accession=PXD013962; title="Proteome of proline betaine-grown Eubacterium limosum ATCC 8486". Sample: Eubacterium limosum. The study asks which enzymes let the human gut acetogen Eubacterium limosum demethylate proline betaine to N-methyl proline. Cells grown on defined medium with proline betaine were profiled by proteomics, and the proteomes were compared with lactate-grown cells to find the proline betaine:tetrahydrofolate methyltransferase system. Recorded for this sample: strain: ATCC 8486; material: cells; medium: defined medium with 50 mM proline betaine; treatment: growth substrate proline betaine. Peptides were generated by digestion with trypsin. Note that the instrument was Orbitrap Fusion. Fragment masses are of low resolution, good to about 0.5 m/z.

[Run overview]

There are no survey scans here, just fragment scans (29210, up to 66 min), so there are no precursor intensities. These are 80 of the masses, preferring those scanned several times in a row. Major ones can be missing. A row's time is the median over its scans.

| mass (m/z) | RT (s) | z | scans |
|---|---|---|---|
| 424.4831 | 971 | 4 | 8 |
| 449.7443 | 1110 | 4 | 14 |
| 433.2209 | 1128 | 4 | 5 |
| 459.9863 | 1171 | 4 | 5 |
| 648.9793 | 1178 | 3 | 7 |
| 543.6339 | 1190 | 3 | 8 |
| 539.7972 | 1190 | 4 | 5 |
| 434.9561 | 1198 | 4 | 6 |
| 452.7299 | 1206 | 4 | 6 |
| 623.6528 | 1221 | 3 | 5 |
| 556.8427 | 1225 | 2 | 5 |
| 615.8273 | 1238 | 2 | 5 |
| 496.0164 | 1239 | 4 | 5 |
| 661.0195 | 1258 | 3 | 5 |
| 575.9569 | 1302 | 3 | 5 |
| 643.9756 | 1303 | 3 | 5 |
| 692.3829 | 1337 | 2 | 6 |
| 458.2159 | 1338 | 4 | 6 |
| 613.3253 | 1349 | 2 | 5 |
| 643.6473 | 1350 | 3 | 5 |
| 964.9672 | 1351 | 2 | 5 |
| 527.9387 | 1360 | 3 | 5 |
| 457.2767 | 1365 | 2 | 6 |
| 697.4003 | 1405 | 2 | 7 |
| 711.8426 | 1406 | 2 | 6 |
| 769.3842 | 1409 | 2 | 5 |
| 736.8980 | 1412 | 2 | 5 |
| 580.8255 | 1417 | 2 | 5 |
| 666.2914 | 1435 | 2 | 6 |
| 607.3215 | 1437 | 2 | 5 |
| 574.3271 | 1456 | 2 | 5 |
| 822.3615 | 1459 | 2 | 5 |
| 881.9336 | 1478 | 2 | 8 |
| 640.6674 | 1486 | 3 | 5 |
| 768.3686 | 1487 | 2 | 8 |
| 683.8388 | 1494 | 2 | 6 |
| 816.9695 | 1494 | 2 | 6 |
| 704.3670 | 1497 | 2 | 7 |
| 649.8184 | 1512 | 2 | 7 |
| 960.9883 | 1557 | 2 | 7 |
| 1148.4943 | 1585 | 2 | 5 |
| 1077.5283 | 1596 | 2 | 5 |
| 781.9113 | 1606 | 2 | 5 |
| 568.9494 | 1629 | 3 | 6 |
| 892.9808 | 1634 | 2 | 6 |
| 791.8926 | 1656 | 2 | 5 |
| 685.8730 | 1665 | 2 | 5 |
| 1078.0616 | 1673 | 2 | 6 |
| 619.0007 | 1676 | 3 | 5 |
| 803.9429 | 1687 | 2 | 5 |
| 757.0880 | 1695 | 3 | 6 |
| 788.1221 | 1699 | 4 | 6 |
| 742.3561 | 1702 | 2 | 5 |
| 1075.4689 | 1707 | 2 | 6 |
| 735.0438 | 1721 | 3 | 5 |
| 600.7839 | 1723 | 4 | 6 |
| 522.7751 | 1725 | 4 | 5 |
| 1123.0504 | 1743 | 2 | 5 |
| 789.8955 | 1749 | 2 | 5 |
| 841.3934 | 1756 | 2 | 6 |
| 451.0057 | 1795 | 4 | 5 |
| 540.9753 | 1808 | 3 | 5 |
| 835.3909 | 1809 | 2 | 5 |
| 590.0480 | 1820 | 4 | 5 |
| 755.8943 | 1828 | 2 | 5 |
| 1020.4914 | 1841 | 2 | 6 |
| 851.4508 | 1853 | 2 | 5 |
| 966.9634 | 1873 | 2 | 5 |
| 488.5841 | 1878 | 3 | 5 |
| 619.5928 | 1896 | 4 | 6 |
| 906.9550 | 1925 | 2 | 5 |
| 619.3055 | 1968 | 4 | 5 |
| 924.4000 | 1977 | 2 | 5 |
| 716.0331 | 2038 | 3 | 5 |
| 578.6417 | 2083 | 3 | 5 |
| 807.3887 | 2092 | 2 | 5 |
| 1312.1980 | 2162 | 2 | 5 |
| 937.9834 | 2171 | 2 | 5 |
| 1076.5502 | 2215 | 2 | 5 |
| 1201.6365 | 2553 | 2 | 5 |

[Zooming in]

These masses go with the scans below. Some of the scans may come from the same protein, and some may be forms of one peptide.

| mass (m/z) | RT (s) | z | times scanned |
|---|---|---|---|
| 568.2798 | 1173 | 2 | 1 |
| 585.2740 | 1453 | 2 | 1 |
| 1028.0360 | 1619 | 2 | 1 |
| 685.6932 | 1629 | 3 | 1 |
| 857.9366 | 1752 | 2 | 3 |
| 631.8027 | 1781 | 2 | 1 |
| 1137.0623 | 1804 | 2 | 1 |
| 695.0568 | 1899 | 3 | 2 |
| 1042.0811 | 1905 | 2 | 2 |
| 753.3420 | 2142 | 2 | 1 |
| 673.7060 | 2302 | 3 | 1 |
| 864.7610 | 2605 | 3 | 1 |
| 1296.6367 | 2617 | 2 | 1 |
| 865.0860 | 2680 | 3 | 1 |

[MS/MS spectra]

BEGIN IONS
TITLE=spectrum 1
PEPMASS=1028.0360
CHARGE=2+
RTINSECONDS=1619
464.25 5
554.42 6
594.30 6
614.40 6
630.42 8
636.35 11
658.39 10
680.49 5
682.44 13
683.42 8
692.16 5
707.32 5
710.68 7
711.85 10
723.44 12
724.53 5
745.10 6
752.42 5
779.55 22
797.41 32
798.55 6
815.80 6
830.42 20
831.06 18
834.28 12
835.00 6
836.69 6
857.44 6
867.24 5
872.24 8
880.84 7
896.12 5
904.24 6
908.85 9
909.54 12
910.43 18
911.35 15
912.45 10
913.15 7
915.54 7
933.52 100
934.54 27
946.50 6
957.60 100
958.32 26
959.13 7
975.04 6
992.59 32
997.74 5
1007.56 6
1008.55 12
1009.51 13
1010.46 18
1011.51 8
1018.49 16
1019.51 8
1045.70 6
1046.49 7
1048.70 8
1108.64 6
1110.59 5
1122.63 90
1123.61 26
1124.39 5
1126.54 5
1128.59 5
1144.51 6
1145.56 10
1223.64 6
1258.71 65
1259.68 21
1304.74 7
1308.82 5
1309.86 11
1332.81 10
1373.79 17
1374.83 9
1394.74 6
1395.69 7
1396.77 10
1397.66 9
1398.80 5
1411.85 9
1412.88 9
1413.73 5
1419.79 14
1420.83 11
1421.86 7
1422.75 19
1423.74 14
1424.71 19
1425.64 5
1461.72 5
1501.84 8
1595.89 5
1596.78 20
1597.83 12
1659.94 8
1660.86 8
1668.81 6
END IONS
Annotation:
b5: 554.42
y6: 636.35
b6: 682.44
y7: 723.44
y7 M+1: 724.53
b7-H2O: 779.55
b7: 797.41
b7 M+1: 798.55
y9-H2O: 915.54
y9: 933.52
y9 M+1: 934.54
b9: 1007.56
y10: 1048.70
b10: 1122.63
b10 M+1: 1123.61
y12: 1258.71
y12 M+1: 1259.68
a12: 1304.74
b12: 1332.81
y13: 1373.79
y13 M+1: 1374.83
b13: 1419.79
b13 M+1: 1420.83
y14: 1501.84
Best candidate: VPVEEKDPLDPISPYGATK
Confidence: 0.99
Lower-ranked matches: none close
Protein: UDP-glucose 4-epimerase (B2M23_07310, A0AAC9QT07)

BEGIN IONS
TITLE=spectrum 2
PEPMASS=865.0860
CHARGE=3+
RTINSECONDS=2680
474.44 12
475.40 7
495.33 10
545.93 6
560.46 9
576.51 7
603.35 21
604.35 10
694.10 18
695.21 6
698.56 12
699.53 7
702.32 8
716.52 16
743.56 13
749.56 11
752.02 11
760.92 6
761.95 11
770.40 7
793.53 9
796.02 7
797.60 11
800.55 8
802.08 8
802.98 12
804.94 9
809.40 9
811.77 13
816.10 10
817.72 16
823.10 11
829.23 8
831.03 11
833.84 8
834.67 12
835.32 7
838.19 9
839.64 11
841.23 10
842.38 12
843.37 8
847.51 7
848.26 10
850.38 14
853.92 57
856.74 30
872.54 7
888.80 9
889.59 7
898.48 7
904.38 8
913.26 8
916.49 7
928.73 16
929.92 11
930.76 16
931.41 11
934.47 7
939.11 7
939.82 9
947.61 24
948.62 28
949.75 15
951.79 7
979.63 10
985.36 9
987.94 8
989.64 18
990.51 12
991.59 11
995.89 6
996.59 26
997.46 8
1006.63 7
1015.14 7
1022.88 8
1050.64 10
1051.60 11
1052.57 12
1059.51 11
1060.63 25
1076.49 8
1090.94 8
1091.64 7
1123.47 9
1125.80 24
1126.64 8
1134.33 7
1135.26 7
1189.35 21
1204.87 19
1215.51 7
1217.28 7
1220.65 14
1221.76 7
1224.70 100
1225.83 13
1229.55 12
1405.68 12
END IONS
Annotation:
y4: 474.44
y5: 603.35
y5 M+1: 604.35
b12-H2O^2: 694.10
y6: 716.52
y13^2: 752.02
b6: 770.40
y15^2: 831.03
y7: 847.51
b7-NH3: 916.49
b16^2: 939.82
y8: 948.62
y8 M+1: 949.75
b18-H2O^2: 1051.60
b18^2: 1060.63
b9: 1091.64
y20^2: 1134.33
Best candidate: YYDNN(deam)VYGTISLLQTMLENNVK
Confidence: 0.45
Lower-ranked matches: YYDN(deam)NVYGTISLLQTMLENNVK (0.45)
Localization is not certain.
Protein: UDP-glucose 4-epimerase (B2M23_07310, A0AAC9QT07)

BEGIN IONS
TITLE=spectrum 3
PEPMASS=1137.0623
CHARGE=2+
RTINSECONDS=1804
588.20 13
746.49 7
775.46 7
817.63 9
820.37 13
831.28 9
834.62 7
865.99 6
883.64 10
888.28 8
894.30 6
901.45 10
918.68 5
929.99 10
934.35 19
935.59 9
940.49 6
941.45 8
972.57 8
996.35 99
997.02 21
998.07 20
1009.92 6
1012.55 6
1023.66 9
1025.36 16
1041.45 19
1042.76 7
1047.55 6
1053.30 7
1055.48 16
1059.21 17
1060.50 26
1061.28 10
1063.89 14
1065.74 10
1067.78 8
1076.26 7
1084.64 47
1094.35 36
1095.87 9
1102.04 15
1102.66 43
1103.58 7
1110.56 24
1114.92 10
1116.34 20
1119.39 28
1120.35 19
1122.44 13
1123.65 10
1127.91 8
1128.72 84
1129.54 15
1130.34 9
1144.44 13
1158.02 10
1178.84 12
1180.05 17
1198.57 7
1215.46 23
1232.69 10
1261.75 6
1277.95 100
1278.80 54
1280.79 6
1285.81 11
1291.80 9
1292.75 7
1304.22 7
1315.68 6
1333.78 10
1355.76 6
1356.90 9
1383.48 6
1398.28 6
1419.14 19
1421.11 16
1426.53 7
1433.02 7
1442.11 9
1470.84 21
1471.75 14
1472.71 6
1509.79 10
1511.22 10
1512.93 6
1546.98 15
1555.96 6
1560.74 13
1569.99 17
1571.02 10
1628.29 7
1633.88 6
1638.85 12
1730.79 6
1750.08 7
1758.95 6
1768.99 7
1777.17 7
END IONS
Annotation:
y6: 746.49
a7: 775.46
y7: 883.64
b8-NH3: 901.45
b8: 918.68
y17^2: 934.35
y8: 940.49
y9-H2O: 1023.66
y9: 1041.45
y10: 1128.72
y10 M+1: 1129.54
b11: 1232.69
b12-H2O: 1315.68
b12: 1333.78
y12: 1355.76
y13: 1470.84
y13 M+1: 1471.75
b14-H2O: 1509.79
y14: 1569.99
y14 M+1: 1571.02
b15-NH3: 1638.85
y16-H2O: 1750.08
Best candidate: QYDVVVVDNLSTGHQWAVDK
Confidence: 0.99
Lower-ranked matches: none close
Protein: UDP-glucose 4-epimerase (B2M23_07310, A0AAC9QT07)

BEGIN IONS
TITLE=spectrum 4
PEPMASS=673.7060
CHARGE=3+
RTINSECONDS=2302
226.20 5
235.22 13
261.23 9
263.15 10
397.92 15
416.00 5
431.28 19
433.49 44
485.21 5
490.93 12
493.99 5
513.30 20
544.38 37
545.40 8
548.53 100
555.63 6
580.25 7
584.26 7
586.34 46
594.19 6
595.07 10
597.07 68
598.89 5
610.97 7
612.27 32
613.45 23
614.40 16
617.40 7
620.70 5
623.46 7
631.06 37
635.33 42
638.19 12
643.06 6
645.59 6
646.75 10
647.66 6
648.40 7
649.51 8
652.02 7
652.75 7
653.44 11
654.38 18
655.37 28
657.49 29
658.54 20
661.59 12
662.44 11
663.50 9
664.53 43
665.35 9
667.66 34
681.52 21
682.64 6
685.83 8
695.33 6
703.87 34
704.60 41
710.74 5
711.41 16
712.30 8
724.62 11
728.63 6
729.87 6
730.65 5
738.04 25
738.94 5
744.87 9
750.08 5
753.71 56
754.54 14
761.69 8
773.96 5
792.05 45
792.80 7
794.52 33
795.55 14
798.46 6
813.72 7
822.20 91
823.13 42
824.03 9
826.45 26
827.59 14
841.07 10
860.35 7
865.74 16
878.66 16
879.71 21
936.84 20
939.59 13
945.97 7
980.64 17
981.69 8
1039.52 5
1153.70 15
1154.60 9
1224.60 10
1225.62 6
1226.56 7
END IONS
Annotation:
a2: 235.22
y2: 261.23
b2: 263.15
y7^2: 397.92
y4: 431.28
y8^2: 433.49
y9^2: 490.93
b4: 513.30
y5: 544.38
y5 M+1: 545.40
y15^3: 548.53
y16^3: 586.34
y11^2: 597.07
b5: 612.27
y17^3: 635.33
y12^2: 654.38
y6: 657.49
precursor-H2O^3: 667.66
b12^2: 681.52
y13^2: 703.87
b6: 711.41
b6 M+1: 712.30
b13^2: 738.04
y14^2: 753.71
y7: 794.52
y7 M+1: 795.55
a7: 798.46
y15^2: 822.20
b7: 826.45
b7 M+1: 827.59
y16^2: 878.66
b16^2: 879.71
b17^2: 936.84
b8: 939.59
y9: 980.64
y9 M+1: 981.69
b10: 1153.70
b10 M+1: 1154.60
b11: 1224.60
b11 M+1: 1225.62
Best candidate: DFIHVVDLVDAHILGINK isolated at M+1
Confidence: 0.90
Lower-ranked matches: DFIHVVDLVDAHILGLNK isolated at M+1 (0.05)
Leucine and isoleucine cannot be told apart here.
Protein: UDP-glucose 4-epimerase (B2M23_07310, A0AAC9QT07)

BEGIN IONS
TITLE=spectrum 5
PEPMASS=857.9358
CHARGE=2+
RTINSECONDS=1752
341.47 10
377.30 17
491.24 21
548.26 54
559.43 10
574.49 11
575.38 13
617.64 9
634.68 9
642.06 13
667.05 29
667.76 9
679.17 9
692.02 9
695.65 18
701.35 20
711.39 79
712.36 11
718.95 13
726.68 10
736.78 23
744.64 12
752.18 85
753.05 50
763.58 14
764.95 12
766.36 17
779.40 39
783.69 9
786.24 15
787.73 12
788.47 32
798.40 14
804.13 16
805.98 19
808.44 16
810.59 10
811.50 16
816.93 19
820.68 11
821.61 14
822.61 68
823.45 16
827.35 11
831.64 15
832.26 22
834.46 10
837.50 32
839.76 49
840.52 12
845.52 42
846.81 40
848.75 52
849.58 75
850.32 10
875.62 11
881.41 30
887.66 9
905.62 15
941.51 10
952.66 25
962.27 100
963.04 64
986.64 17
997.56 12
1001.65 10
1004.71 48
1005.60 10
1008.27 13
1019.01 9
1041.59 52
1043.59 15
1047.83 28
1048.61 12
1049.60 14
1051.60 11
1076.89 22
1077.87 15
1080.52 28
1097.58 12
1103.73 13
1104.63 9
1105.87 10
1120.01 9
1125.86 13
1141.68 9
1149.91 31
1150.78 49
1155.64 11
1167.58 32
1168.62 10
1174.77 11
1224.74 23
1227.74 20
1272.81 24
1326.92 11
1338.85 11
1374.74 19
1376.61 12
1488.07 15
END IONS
Annotation:
y3: 377.30
y4: 491.24
y5: 548.26
b5: 575.38
y6: 711.39
y6 M+1: 712.36
y14^2: 744.64
b8: 834.46
precursor-H2O^2: 848.75
y8: 881.41
b9: 905.62
b10-H2O: 986.64
b11: 1167.58
b11 M+1: 1168.62
b12: 1224.74
y12: 1227.74
y13: 1374.74
Best candidate: NIIFSSTAAVYGNTEK
Confidence: 0.99
Lower-ranked matches: none close
Protein: UDP-glucose 4-epimerase (B2M23_07310, A0AAC9QT07)

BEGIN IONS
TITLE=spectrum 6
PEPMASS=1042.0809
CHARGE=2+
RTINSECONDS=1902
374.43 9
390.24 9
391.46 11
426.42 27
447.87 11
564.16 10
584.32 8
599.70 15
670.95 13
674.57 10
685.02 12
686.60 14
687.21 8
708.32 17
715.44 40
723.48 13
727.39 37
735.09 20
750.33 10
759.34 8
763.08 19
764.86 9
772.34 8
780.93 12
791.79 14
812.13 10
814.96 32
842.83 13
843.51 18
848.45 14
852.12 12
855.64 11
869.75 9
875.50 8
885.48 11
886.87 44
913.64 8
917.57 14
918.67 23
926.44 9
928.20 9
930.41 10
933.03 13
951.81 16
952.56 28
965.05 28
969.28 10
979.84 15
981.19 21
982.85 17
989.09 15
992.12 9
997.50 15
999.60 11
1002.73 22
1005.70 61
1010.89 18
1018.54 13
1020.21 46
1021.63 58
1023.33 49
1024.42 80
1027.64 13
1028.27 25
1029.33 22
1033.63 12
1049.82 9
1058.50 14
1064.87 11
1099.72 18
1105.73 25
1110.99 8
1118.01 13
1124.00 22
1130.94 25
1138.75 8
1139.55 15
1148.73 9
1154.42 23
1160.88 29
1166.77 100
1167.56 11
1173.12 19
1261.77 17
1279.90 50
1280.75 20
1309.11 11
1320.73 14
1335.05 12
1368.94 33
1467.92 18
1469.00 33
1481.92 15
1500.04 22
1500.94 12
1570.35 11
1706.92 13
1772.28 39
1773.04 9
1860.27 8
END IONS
Annotation:
y6: 715.44
y18^2: 886.87
b10: 917.57
y9-NH3: 1005.70
y11: 1166.77
y12: 1279.90
y12 M+1: 1280.75
b15: 1368.94
b16: 1467.92
y14: 1500.04
y14 M+1: 1500.94
y18: 1772.28
Best candidate: VLVSGGAGYIGSHAVVQLLDK
Confidence: 0.99
Lower-ranked matches: none close
Protein: UDP-glucose 4-epimerase (B2M23_07310, A0AAC9QT07)

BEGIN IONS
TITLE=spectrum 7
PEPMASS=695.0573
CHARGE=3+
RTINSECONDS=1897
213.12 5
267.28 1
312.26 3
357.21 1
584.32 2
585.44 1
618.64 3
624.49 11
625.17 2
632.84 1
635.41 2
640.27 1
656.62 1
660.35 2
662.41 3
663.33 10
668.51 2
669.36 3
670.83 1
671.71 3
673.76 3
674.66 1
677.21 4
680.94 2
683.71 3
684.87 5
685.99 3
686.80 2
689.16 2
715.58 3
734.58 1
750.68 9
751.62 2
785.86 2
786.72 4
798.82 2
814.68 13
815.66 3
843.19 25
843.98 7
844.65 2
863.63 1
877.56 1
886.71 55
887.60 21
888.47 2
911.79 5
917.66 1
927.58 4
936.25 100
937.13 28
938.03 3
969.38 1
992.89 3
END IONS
Annotation:
b2: 213.12
b3: 312.26
b7: 584.32
b7 M+1: 585.44
y19^3 or b8-NH3: 624.49
b14^2: 635.41
b15^2: 684.87
y6: 715.58
y14^2: 750.68
y7 or y16^2: 814.68
y17^2: 843.19
y18^2: 886.71
b19^2: 911.79
y19^2: 936.25
y20^2: 992.89
Best candidate: VLVSGGAGYIGSHAVVQLLDK
Confidence: 0.99
Lower-ranked matches: none close
Protein: UDP-glucose 4-epimerase (B2M23_07310, A0AAC9QT07)

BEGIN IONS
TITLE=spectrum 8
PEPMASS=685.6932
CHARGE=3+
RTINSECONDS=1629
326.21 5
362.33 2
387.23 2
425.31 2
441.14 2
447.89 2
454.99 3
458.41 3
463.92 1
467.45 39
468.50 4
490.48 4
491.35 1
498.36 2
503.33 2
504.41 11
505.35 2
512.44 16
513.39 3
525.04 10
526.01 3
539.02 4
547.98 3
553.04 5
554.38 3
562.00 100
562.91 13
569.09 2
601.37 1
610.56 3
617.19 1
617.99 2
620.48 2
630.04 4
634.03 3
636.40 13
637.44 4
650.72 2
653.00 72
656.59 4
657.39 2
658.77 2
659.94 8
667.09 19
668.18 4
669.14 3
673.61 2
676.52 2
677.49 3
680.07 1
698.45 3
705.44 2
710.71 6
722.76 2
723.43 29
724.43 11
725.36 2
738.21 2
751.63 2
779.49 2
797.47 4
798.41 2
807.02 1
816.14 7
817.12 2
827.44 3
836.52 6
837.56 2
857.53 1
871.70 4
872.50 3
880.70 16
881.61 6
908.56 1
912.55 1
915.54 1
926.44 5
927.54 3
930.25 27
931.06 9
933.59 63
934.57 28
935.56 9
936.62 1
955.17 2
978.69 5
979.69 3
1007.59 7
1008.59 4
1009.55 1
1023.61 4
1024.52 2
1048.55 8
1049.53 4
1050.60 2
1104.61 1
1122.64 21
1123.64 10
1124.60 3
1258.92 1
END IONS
The same neutral mass as scan 1, in a different charge state and at about the same time. Shared peaks include that scan's b5, b7, b9, b10, y6, y7, y9 and y10.
Annotation:
b4: 425.31
y9^2: 467.45
b9^2: 504.41
y10^2: 525.04
b5: 554.38
b10^2: 562.00
b11^2: 610.56
y12^2: 630.04
y6: 636.40
y6 M+1: 637.44
y18^3: 653.00
b12^2: 667.09
y7: 723.43
y7 M+1: 724.43
y14^2: 751.63
b7: 797.47
b7 M+1: 798.41
y15^2: 816.14
y8: 836.52
y8 M+1: 837.56
y16^2: 880.70
y17^2: 930.25
y9: 933.59
y9 M+1: 934.57
b18^2: 955.17
y18^2: 978.69
b9: 1007.59
b9 M+1: 1008.59
y10: 1048.55
y10 M+1: 1049.53
b10: 1122.64
b10 M+1: 1123.64
Best candidate: VPVEEKDPLDPISPYGATK
Confidence: 0.99
Lower-ranked matches: none close
Protein: UDP-glucose 4-epimerase (B2M23_07310, A0AAC9QT07)

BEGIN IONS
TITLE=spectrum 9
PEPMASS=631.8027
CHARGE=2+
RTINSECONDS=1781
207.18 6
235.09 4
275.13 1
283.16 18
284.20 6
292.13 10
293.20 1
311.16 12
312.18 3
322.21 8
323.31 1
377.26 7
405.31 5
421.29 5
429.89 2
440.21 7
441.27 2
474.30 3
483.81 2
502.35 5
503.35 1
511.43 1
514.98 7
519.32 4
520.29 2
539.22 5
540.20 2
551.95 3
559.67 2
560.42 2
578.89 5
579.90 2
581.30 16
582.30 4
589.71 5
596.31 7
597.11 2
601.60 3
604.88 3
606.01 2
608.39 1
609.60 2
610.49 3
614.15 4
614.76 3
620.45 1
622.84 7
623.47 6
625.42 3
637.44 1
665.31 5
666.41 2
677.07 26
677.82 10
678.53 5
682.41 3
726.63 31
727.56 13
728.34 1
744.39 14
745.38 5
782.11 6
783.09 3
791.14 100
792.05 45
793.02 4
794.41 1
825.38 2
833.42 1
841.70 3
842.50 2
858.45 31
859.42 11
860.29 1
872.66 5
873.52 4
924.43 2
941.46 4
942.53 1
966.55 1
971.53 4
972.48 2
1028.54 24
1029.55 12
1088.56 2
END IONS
Annotation:
a2: 207.18
b2: 235.09
b3: 292.13
y2: 322.21
a4: 377.26
b4: 405.31
y3: 421.29
b5-NH3: 502.35
b5-NH3 M+1: 503.35
b5: 519.32
b5 M+1: 520.29
y4: 581.30
y4 M+1: 582.30
y9^2: 596.31
precursor-H2O^2: 622.84
b6-NH3: 665.31
b6-NH3 M+1: 666.41
b6: 682.41
y5: 744.39
y5 M+1: 745.38
b7-NH3: 825.38
y6: 858.45
y6 M+1: 859.42
b8-NH3: 924.43
b8: 941.46
b8 M+1: 942.53
y7: 971.53
y7 M+1: 972.48
y8: 1028.54
y8 M+1: 1029.55
b9: 1088.56
Best candidate: AYGLNYC(cam)VFR
Confidence: 0.99
Lower-ranked matches: none close
Protein: UDP-glucose 4-epimerase (B2M23_07310, A0AAC9QT07)

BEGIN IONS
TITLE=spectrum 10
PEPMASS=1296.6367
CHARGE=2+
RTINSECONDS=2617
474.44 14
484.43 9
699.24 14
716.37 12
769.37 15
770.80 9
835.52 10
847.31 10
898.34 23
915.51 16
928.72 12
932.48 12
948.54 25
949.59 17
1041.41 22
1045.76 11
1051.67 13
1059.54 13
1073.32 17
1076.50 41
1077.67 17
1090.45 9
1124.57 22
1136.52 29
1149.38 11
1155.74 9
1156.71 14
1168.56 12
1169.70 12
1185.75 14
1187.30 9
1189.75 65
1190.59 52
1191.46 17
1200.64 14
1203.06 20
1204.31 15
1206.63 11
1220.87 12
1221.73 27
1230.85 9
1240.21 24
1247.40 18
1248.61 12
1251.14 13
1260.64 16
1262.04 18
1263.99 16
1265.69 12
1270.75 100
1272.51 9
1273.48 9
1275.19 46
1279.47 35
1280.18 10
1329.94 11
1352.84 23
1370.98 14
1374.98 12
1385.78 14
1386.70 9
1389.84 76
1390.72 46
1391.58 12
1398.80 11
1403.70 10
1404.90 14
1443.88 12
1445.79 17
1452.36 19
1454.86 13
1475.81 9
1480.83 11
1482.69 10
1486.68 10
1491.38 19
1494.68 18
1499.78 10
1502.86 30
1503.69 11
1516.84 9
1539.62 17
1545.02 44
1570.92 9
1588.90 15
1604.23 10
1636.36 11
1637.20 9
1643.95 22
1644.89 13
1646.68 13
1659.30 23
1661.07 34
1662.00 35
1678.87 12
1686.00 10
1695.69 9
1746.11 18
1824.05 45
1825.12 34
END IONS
Annotation:
y4: 474.44
y6: 716.37
b6: 769.37
b7-NH3: 915.51
b7: 932.48
y8: 948.54
y8 M+1: 949.59
y9-NH3: 1059.54
y9: 1076.50
y9 M+1: 1077.67
b9: 1090.45
y10: 1189.75
y10 M+1: 1190.59
b12-H2O: 1385.78
y12: 1389.84
y12 M+1: 1390.72
b12: 1403.70
b13-NH3: 1499.78
y13: 1502.86
y13 M+1: 1503.69
b13: 1516.84
y15-NH3: 1643.95
y15: 1661.07
y15 M+1: 1662.00
y16: 1824.05
y16 M+1: 1825.12
Best candidate: YYDNNVYGTISLLQTMLENNVK
Confidence: 0.99
Lower-ranked matches: none close
Protein: UDP-glucose 4-epimerase (B2M23_07310, A0AAC9QT07)

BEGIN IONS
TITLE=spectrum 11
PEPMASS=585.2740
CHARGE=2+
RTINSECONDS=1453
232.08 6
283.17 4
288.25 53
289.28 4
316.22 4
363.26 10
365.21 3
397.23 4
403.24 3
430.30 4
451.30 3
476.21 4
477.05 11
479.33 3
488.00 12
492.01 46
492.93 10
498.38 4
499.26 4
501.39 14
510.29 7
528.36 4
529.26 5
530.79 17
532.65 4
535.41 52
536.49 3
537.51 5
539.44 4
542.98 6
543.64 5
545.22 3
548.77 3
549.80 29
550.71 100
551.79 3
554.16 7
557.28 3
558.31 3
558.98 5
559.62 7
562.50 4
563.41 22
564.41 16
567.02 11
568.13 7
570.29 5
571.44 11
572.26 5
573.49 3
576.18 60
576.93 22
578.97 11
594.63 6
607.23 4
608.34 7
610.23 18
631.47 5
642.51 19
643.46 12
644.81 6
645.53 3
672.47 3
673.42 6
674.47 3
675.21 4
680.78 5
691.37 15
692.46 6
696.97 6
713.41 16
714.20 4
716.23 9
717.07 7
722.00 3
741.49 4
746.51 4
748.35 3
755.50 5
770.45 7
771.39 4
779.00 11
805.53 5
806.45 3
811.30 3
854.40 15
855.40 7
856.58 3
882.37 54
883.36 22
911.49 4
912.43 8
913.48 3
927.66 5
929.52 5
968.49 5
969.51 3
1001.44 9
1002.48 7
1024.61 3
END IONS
Annotation:
y2 or a3: 288.25
b3: 316.22
y3: 403.24
b4: 479.33
y7^2: 501.39
y8^2: 549.80
y4: 563.41
precursor-H2O^2: 576.18
b5: 607.23
y5-H2O: 673.42
y5-H2O M+1: 674.47
y5: 691.37
y5 M+1: 692.46
y6: 854.40
y6 M+1: 855.40
b7: 882.37
b7 M+1: 883.36
y7: 1001.44
y7 M+1: 1002.48
Best candidate: APFYQC(cam)DIR
Confidence: 0.99
Lower-ranked matches: none close
Protein: UDP-glucose 4-epimerase (B2M23_07310, A0AAC9QT07)

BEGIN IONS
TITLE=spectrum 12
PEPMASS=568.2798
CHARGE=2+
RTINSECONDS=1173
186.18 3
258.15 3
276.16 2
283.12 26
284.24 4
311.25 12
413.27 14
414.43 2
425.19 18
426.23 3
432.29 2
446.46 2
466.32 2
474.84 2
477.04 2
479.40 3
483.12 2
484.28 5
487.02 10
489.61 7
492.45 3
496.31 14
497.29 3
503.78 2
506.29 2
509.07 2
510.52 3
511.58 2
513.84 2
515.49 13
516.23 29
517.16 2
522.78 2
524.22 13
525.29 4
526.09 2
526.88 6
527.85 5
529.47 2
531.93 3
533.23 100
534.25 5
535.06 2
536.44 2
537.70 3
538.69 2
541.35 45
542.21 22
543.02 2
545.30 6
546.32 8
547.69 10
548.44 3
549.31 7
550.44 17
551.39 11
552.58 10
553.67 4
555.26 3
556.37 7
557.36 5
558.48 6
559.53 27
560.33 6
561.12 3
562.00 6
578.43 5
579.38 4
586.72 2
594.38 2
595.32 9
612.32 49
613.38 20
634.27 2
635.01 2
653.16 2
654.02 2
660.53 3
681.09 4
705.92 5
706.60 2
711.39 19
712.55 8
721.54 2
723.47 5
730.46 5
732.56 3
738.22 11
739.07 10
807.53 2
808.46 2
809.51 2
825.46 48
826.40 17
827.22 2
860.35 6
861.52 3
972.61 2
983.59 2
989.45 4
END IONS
Annotation:
y2-H2O: 258.15
y2: 276.16
a2: 283.12
b2: 311.25
y3: 413.27
y3 M+1: 414.43
b3: 425.19
b3 M+1: 426.23
y4-H2O: 466.32
y4: 484.28
y9^2: 487.02
a4: 496.31
b4-H2O: 506.29
b4: 524.22
b4 M+1: 525.29
y5: 541.35
y5 M+1: 542.21
precursor-H2O^2: 559.53
b5: 595.32
y6: 612.32
y6 M+1: 613.38
b6-H2O: 634.27
y7: 711.39
y7 M+1: 712.55
b7: 723.47
y8-H2O: 807.53
y8-NH3: 808.46
y8-NH3 M+1: 809.51
y8: 825.46
y8 M+1: 826.40
b8: 860.35
b8 M+1: 861.52
y9: 972.61
b9: 989.45
Best candidate: YFNVAGAHEK
Confidence: 0.99
Lower-ranked matches: none close
Protein: UDP-glucose 4-epimerase (B2M23_07310, A0AAC9QT07)

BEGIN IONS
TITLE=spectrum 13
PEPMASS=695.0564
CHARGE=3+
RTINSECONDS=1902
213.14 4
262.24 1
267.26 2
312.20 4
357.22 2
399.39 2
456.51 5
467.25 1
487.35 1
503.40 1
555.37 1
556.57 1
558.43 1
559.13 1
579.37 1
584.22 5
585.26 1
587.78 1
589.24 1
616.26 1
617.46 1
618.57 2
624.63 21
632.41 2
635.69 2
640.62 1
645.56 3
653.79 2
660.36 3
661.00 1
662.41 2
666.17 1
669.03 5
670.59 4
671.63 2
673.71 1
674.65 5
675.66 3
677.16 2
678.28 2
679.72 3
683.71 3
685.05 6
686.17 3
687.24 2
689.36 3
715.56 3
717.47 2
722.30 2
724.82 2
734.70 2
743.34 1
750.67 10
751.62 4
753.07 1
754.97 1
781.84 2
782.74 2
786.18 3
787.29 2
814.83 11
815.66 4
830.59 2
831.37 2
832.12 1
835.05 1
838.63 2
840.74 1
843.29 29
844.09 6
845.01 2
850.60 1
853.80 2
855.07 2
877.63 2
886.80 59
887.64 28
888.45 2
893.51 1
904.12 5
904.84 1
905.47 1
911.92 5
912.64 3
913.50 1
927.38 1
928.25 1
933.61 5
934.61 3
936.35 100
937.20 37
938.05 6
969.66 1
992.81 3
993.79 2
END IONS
The same precursor as scan 7 and at about the same time. Shared peaks include that scan's b2, b3, b15^2, y6, y14^2, y17^2, y18^2 and y19^2.
Annotation:
b2: 213.14
b3: 312.20
y3-H2O: 357.22
b4: 399.39
y19^3: 624.63
b15^2: 685.05
y6: 715.56
y14^2: 750.67
y16^2: 814.83
y17^2: 843.29
b18^2: 855.07
y18^2: 886.80
y19^2: 936.35
Best candidate: VLVSGGAGYIGSHAVVQLLDK
Confidence: 0.99
Lower-ranked matches: none close
Protein: UDP-glucose 4-epimerase (B2M23_07310, A0AAC9QT07)

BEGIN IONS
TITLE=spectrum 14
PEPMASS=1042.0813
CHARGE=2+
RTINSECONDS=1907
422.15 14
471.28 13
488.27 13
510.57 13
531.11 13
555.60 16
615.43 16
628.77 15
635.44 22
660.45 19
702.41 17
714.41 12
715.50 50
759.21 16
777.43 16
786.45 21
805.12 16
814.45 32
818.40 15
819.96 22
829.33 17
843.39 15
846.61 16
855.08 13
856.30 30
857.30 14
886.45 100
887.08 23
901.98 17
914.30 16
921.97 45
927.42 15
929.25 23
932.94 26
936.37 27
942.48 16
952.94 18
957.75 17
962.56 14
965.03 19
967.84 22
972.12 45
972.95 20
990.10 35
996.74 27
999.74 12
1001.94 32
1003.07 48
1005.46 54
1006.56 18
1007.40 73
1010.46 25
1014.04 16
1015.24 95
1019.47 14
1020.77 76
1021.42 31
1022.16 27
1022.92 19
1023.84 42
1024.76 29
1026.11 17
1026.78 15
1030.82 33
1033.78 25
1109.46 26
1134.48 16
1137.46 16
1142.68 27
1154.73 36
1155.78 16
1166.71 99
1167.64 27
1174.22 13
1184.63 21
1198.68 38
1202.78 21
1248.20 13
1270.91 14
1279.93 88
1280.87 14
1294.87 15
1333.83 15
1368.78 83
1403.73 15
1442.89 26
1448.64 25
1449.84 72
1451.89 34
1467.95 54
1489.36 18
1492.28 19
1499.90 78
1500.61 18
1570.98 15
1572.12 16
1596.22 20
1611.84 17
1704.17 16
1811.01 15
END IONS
The same precursor as scan 6 and at about the same time. Shared peaks include scan 6's b15, b16, y6, y11, y12, y14 and y18^2.
Annotation:
y4: 488.27
y10^2: 555.60
y6: 715.50
b9-H2O: 786.45
y7 or y16^2: 814.45
y18^2: 886.45
y11: 1166.71
y11 M+1: 1167.64
b13: 1198.68
y12: 1279.93
y12 M+1: 1280.87
b15: 1368.78
y13: 1442.89
b16-H2O: 1449.84
b16: 1467.95
y14: 1499.90
y15: 1570.98
y15 M+1: 1572.12
Best candidate: VLVSGGAGYIGSHAVVQLLDK
Confidence: 0.99
Lower-ranked matches: none close
Protein: UDP-glucose 4-epimerase (B2M23_07310, A0AAC9QT07)

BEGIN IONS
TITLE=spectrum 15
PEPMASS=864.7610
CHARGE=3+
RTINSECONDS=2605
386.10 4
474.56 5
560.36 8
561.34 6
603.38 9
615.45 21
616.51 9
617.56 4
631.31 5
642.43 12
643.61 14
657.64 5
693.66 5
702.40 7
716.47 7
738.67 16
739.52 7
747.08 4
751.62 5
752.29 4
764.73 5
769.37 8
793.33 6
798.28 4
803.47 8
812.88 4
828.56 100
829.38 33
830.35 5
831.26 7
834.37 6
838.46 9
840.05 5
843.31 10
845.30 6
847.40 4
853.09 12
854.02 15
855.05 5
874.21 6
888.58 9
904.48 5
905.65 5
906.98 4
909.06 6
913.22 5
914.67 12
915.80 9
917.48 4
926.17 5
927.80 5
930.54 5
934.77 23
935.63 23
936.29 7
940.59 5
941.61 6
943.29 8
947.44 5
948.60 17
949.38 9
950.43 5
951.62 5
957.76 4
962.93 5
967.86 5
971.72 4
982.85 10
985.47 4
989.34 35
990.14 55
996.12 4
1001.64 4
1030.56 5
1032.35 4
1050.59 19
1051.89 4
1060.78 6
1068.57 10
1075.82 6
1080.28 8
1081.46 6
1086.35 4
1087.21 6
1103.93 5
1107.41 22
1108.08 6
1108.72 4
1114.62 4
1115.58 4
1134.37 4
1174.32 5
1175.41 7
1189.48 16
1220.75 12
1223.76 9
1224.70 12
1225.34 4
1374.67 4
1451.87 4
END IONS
Same neutral mass as scan 10, at another charge and at about the same time. Shared peaks include scan 10's b6, y6, y8 and y10.
Annotation:
y5: 603.38
y6: 716.47
b6: 769.37
y7: 847.40
y8: 948.60
b8: 989.34
y10: 1189.48
b21^2: 1223.76
Best candidate: YYDNNVYGTISLLQTMLENNVK
Confidence: 0.99
Lower-ranked matches: none close
Protein: UDP-glucose 4-epimerase (B2M23_07310, A0AAC9QT07)

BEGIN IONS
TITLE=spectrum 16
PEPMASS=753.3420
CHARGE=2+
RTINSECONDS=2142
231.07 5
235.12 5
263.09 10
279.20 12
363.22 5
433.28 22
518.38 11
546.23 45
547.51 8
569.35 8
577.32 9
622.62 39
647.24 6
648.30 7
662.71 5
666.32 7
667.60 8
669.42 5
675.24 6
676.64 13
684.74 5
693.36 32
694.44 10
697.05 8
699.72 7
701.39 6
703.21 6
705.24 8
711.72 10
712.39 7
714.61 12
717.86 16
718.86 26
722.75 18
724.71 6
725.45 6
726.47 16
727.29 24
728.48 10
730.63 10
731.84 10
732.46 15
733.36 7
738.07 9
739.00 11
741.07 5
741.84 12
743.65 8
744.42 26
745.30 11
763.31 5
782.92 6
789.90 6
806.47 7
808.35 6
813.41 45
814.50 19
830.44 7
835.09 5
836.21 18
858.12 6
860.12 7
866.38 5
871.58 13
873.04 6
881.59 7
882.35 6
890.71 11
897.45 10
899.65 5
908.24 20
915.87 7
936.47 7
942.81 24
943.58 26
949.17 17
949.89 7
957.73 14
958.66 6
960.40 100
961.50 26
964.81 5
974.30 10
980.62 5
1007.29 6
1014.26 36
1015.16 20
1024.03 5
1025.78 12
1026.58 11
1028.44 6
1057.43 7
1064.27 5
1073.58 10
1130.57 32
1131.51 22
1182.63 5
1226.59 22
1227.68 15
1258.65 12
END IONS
Annotation:
y2-NH3: 231.07
a2: 235.12
b2: 263.09
y3: 363.22
b4: 433.28
a5: 518.38
b5: 546.23
y11^2: 622.62
b6: 693.36
b6 M+1: 694.44
b7-H2O: 732.46
b7-H2O M+1: 733.36
precursor-H2O^2: 744.42
y7: 813.41
y7 M+1: 814.50
y8: 960.40
y8 M+1: 961.50
y9: 1073.58
y10: 1130.57
y10 M+1: 1131.51
y11-NH3: 1226.59
y11-NH3 M+1: 1227.68
b11: 1258.65
Best candidate: DFIGIFGN(deam)DYDTK
Confidence: 0.95
Lower-ranked matches: none close
Protein: UDP-glucose 4-epimerase (B2M23_07310, A0AAC9QT07)

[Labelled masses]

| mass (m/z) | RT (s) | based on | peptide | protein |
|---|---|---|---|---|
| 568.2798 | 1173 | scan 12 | YFNVAGAHEK | UDP-glucose 4-epimerase (A0AAC9QT07) |
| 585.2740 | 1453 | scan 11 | APFYQC(cam)DIR | UDP-glucose 4-epimerase (A0AAC9QT07) |
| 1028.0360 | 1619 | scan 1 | VPVEEKDPLDPISPYGATK | UDP-glucose 4-epimerase (A0AAC9QT07) |
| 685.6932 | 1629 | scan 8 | VPVEEKDPLDPISPYGATK | UDP-glucose 4-epimerase (A0AAC9QT07) |
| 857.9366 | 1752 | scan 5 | NIIFSSTAAVYGNTEK | UDP-glucose 4-epimerase (A0AAC9QT07) |
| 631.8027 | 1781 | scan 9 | AYGLNYC(cam)VFR | UDP-glucose 4-epimerase (A0AAC9QT07) |
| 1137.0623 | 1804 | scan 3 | QYDVVVVDNLSTGHQWAVDK | UDP-glucose 4-epimerase (A0AAC9QT07) |
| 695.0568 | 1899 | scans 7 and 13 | VLVSGGAGYIGSHAVVQLLDK | UDP-glucose 4-epimerase (A0AAC9QT07) |
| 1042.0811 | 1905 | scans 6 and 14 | VLVSGGAGYIGSHAVVQLLDK | UDP-glucose 4-epimerase (A0AAC9QT07) |
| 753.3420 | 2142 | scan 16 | DFIGIFGN(deam)DYDTK | UDP-glucose 4-epimerase (A0AAC9QT07) |
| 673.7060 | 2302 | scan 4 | DFIHVVDLVDAHILGINK isolated at M+1 | UDP-glucose 4-epimerase (A0AAC9QT07) |
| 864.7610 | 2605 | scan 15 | YYDNNVYGTISLLQTMLENNVK | UDP-glucose 4-epimerase (A0AAC9QT07) |
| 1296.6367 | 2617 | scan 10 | YYDNNVYGTISLLQTMLENNVK | UDP-glucose 4-epimerase (A0AAC9QT07) |
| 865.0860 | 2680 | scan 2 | YYDNN(deam)VYGTISLLQTMLENNVK (site uncertain) | UDP-glucose 4-epimerase (A0AAC9QT07) |

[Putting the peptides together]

- Scans 1, 2, 3, 4, 5, 6, 7, 8, 9, 10, 11, 12, 13, 14, 15 and 16: 10 peptides of UDP-glucose 4-epimerase (B2M23_07310, A0AAC9QT07). These scans cover residues 3-43, 45-53, 89-145, 158-177, 203-215 and 222-239 of its 321 residues.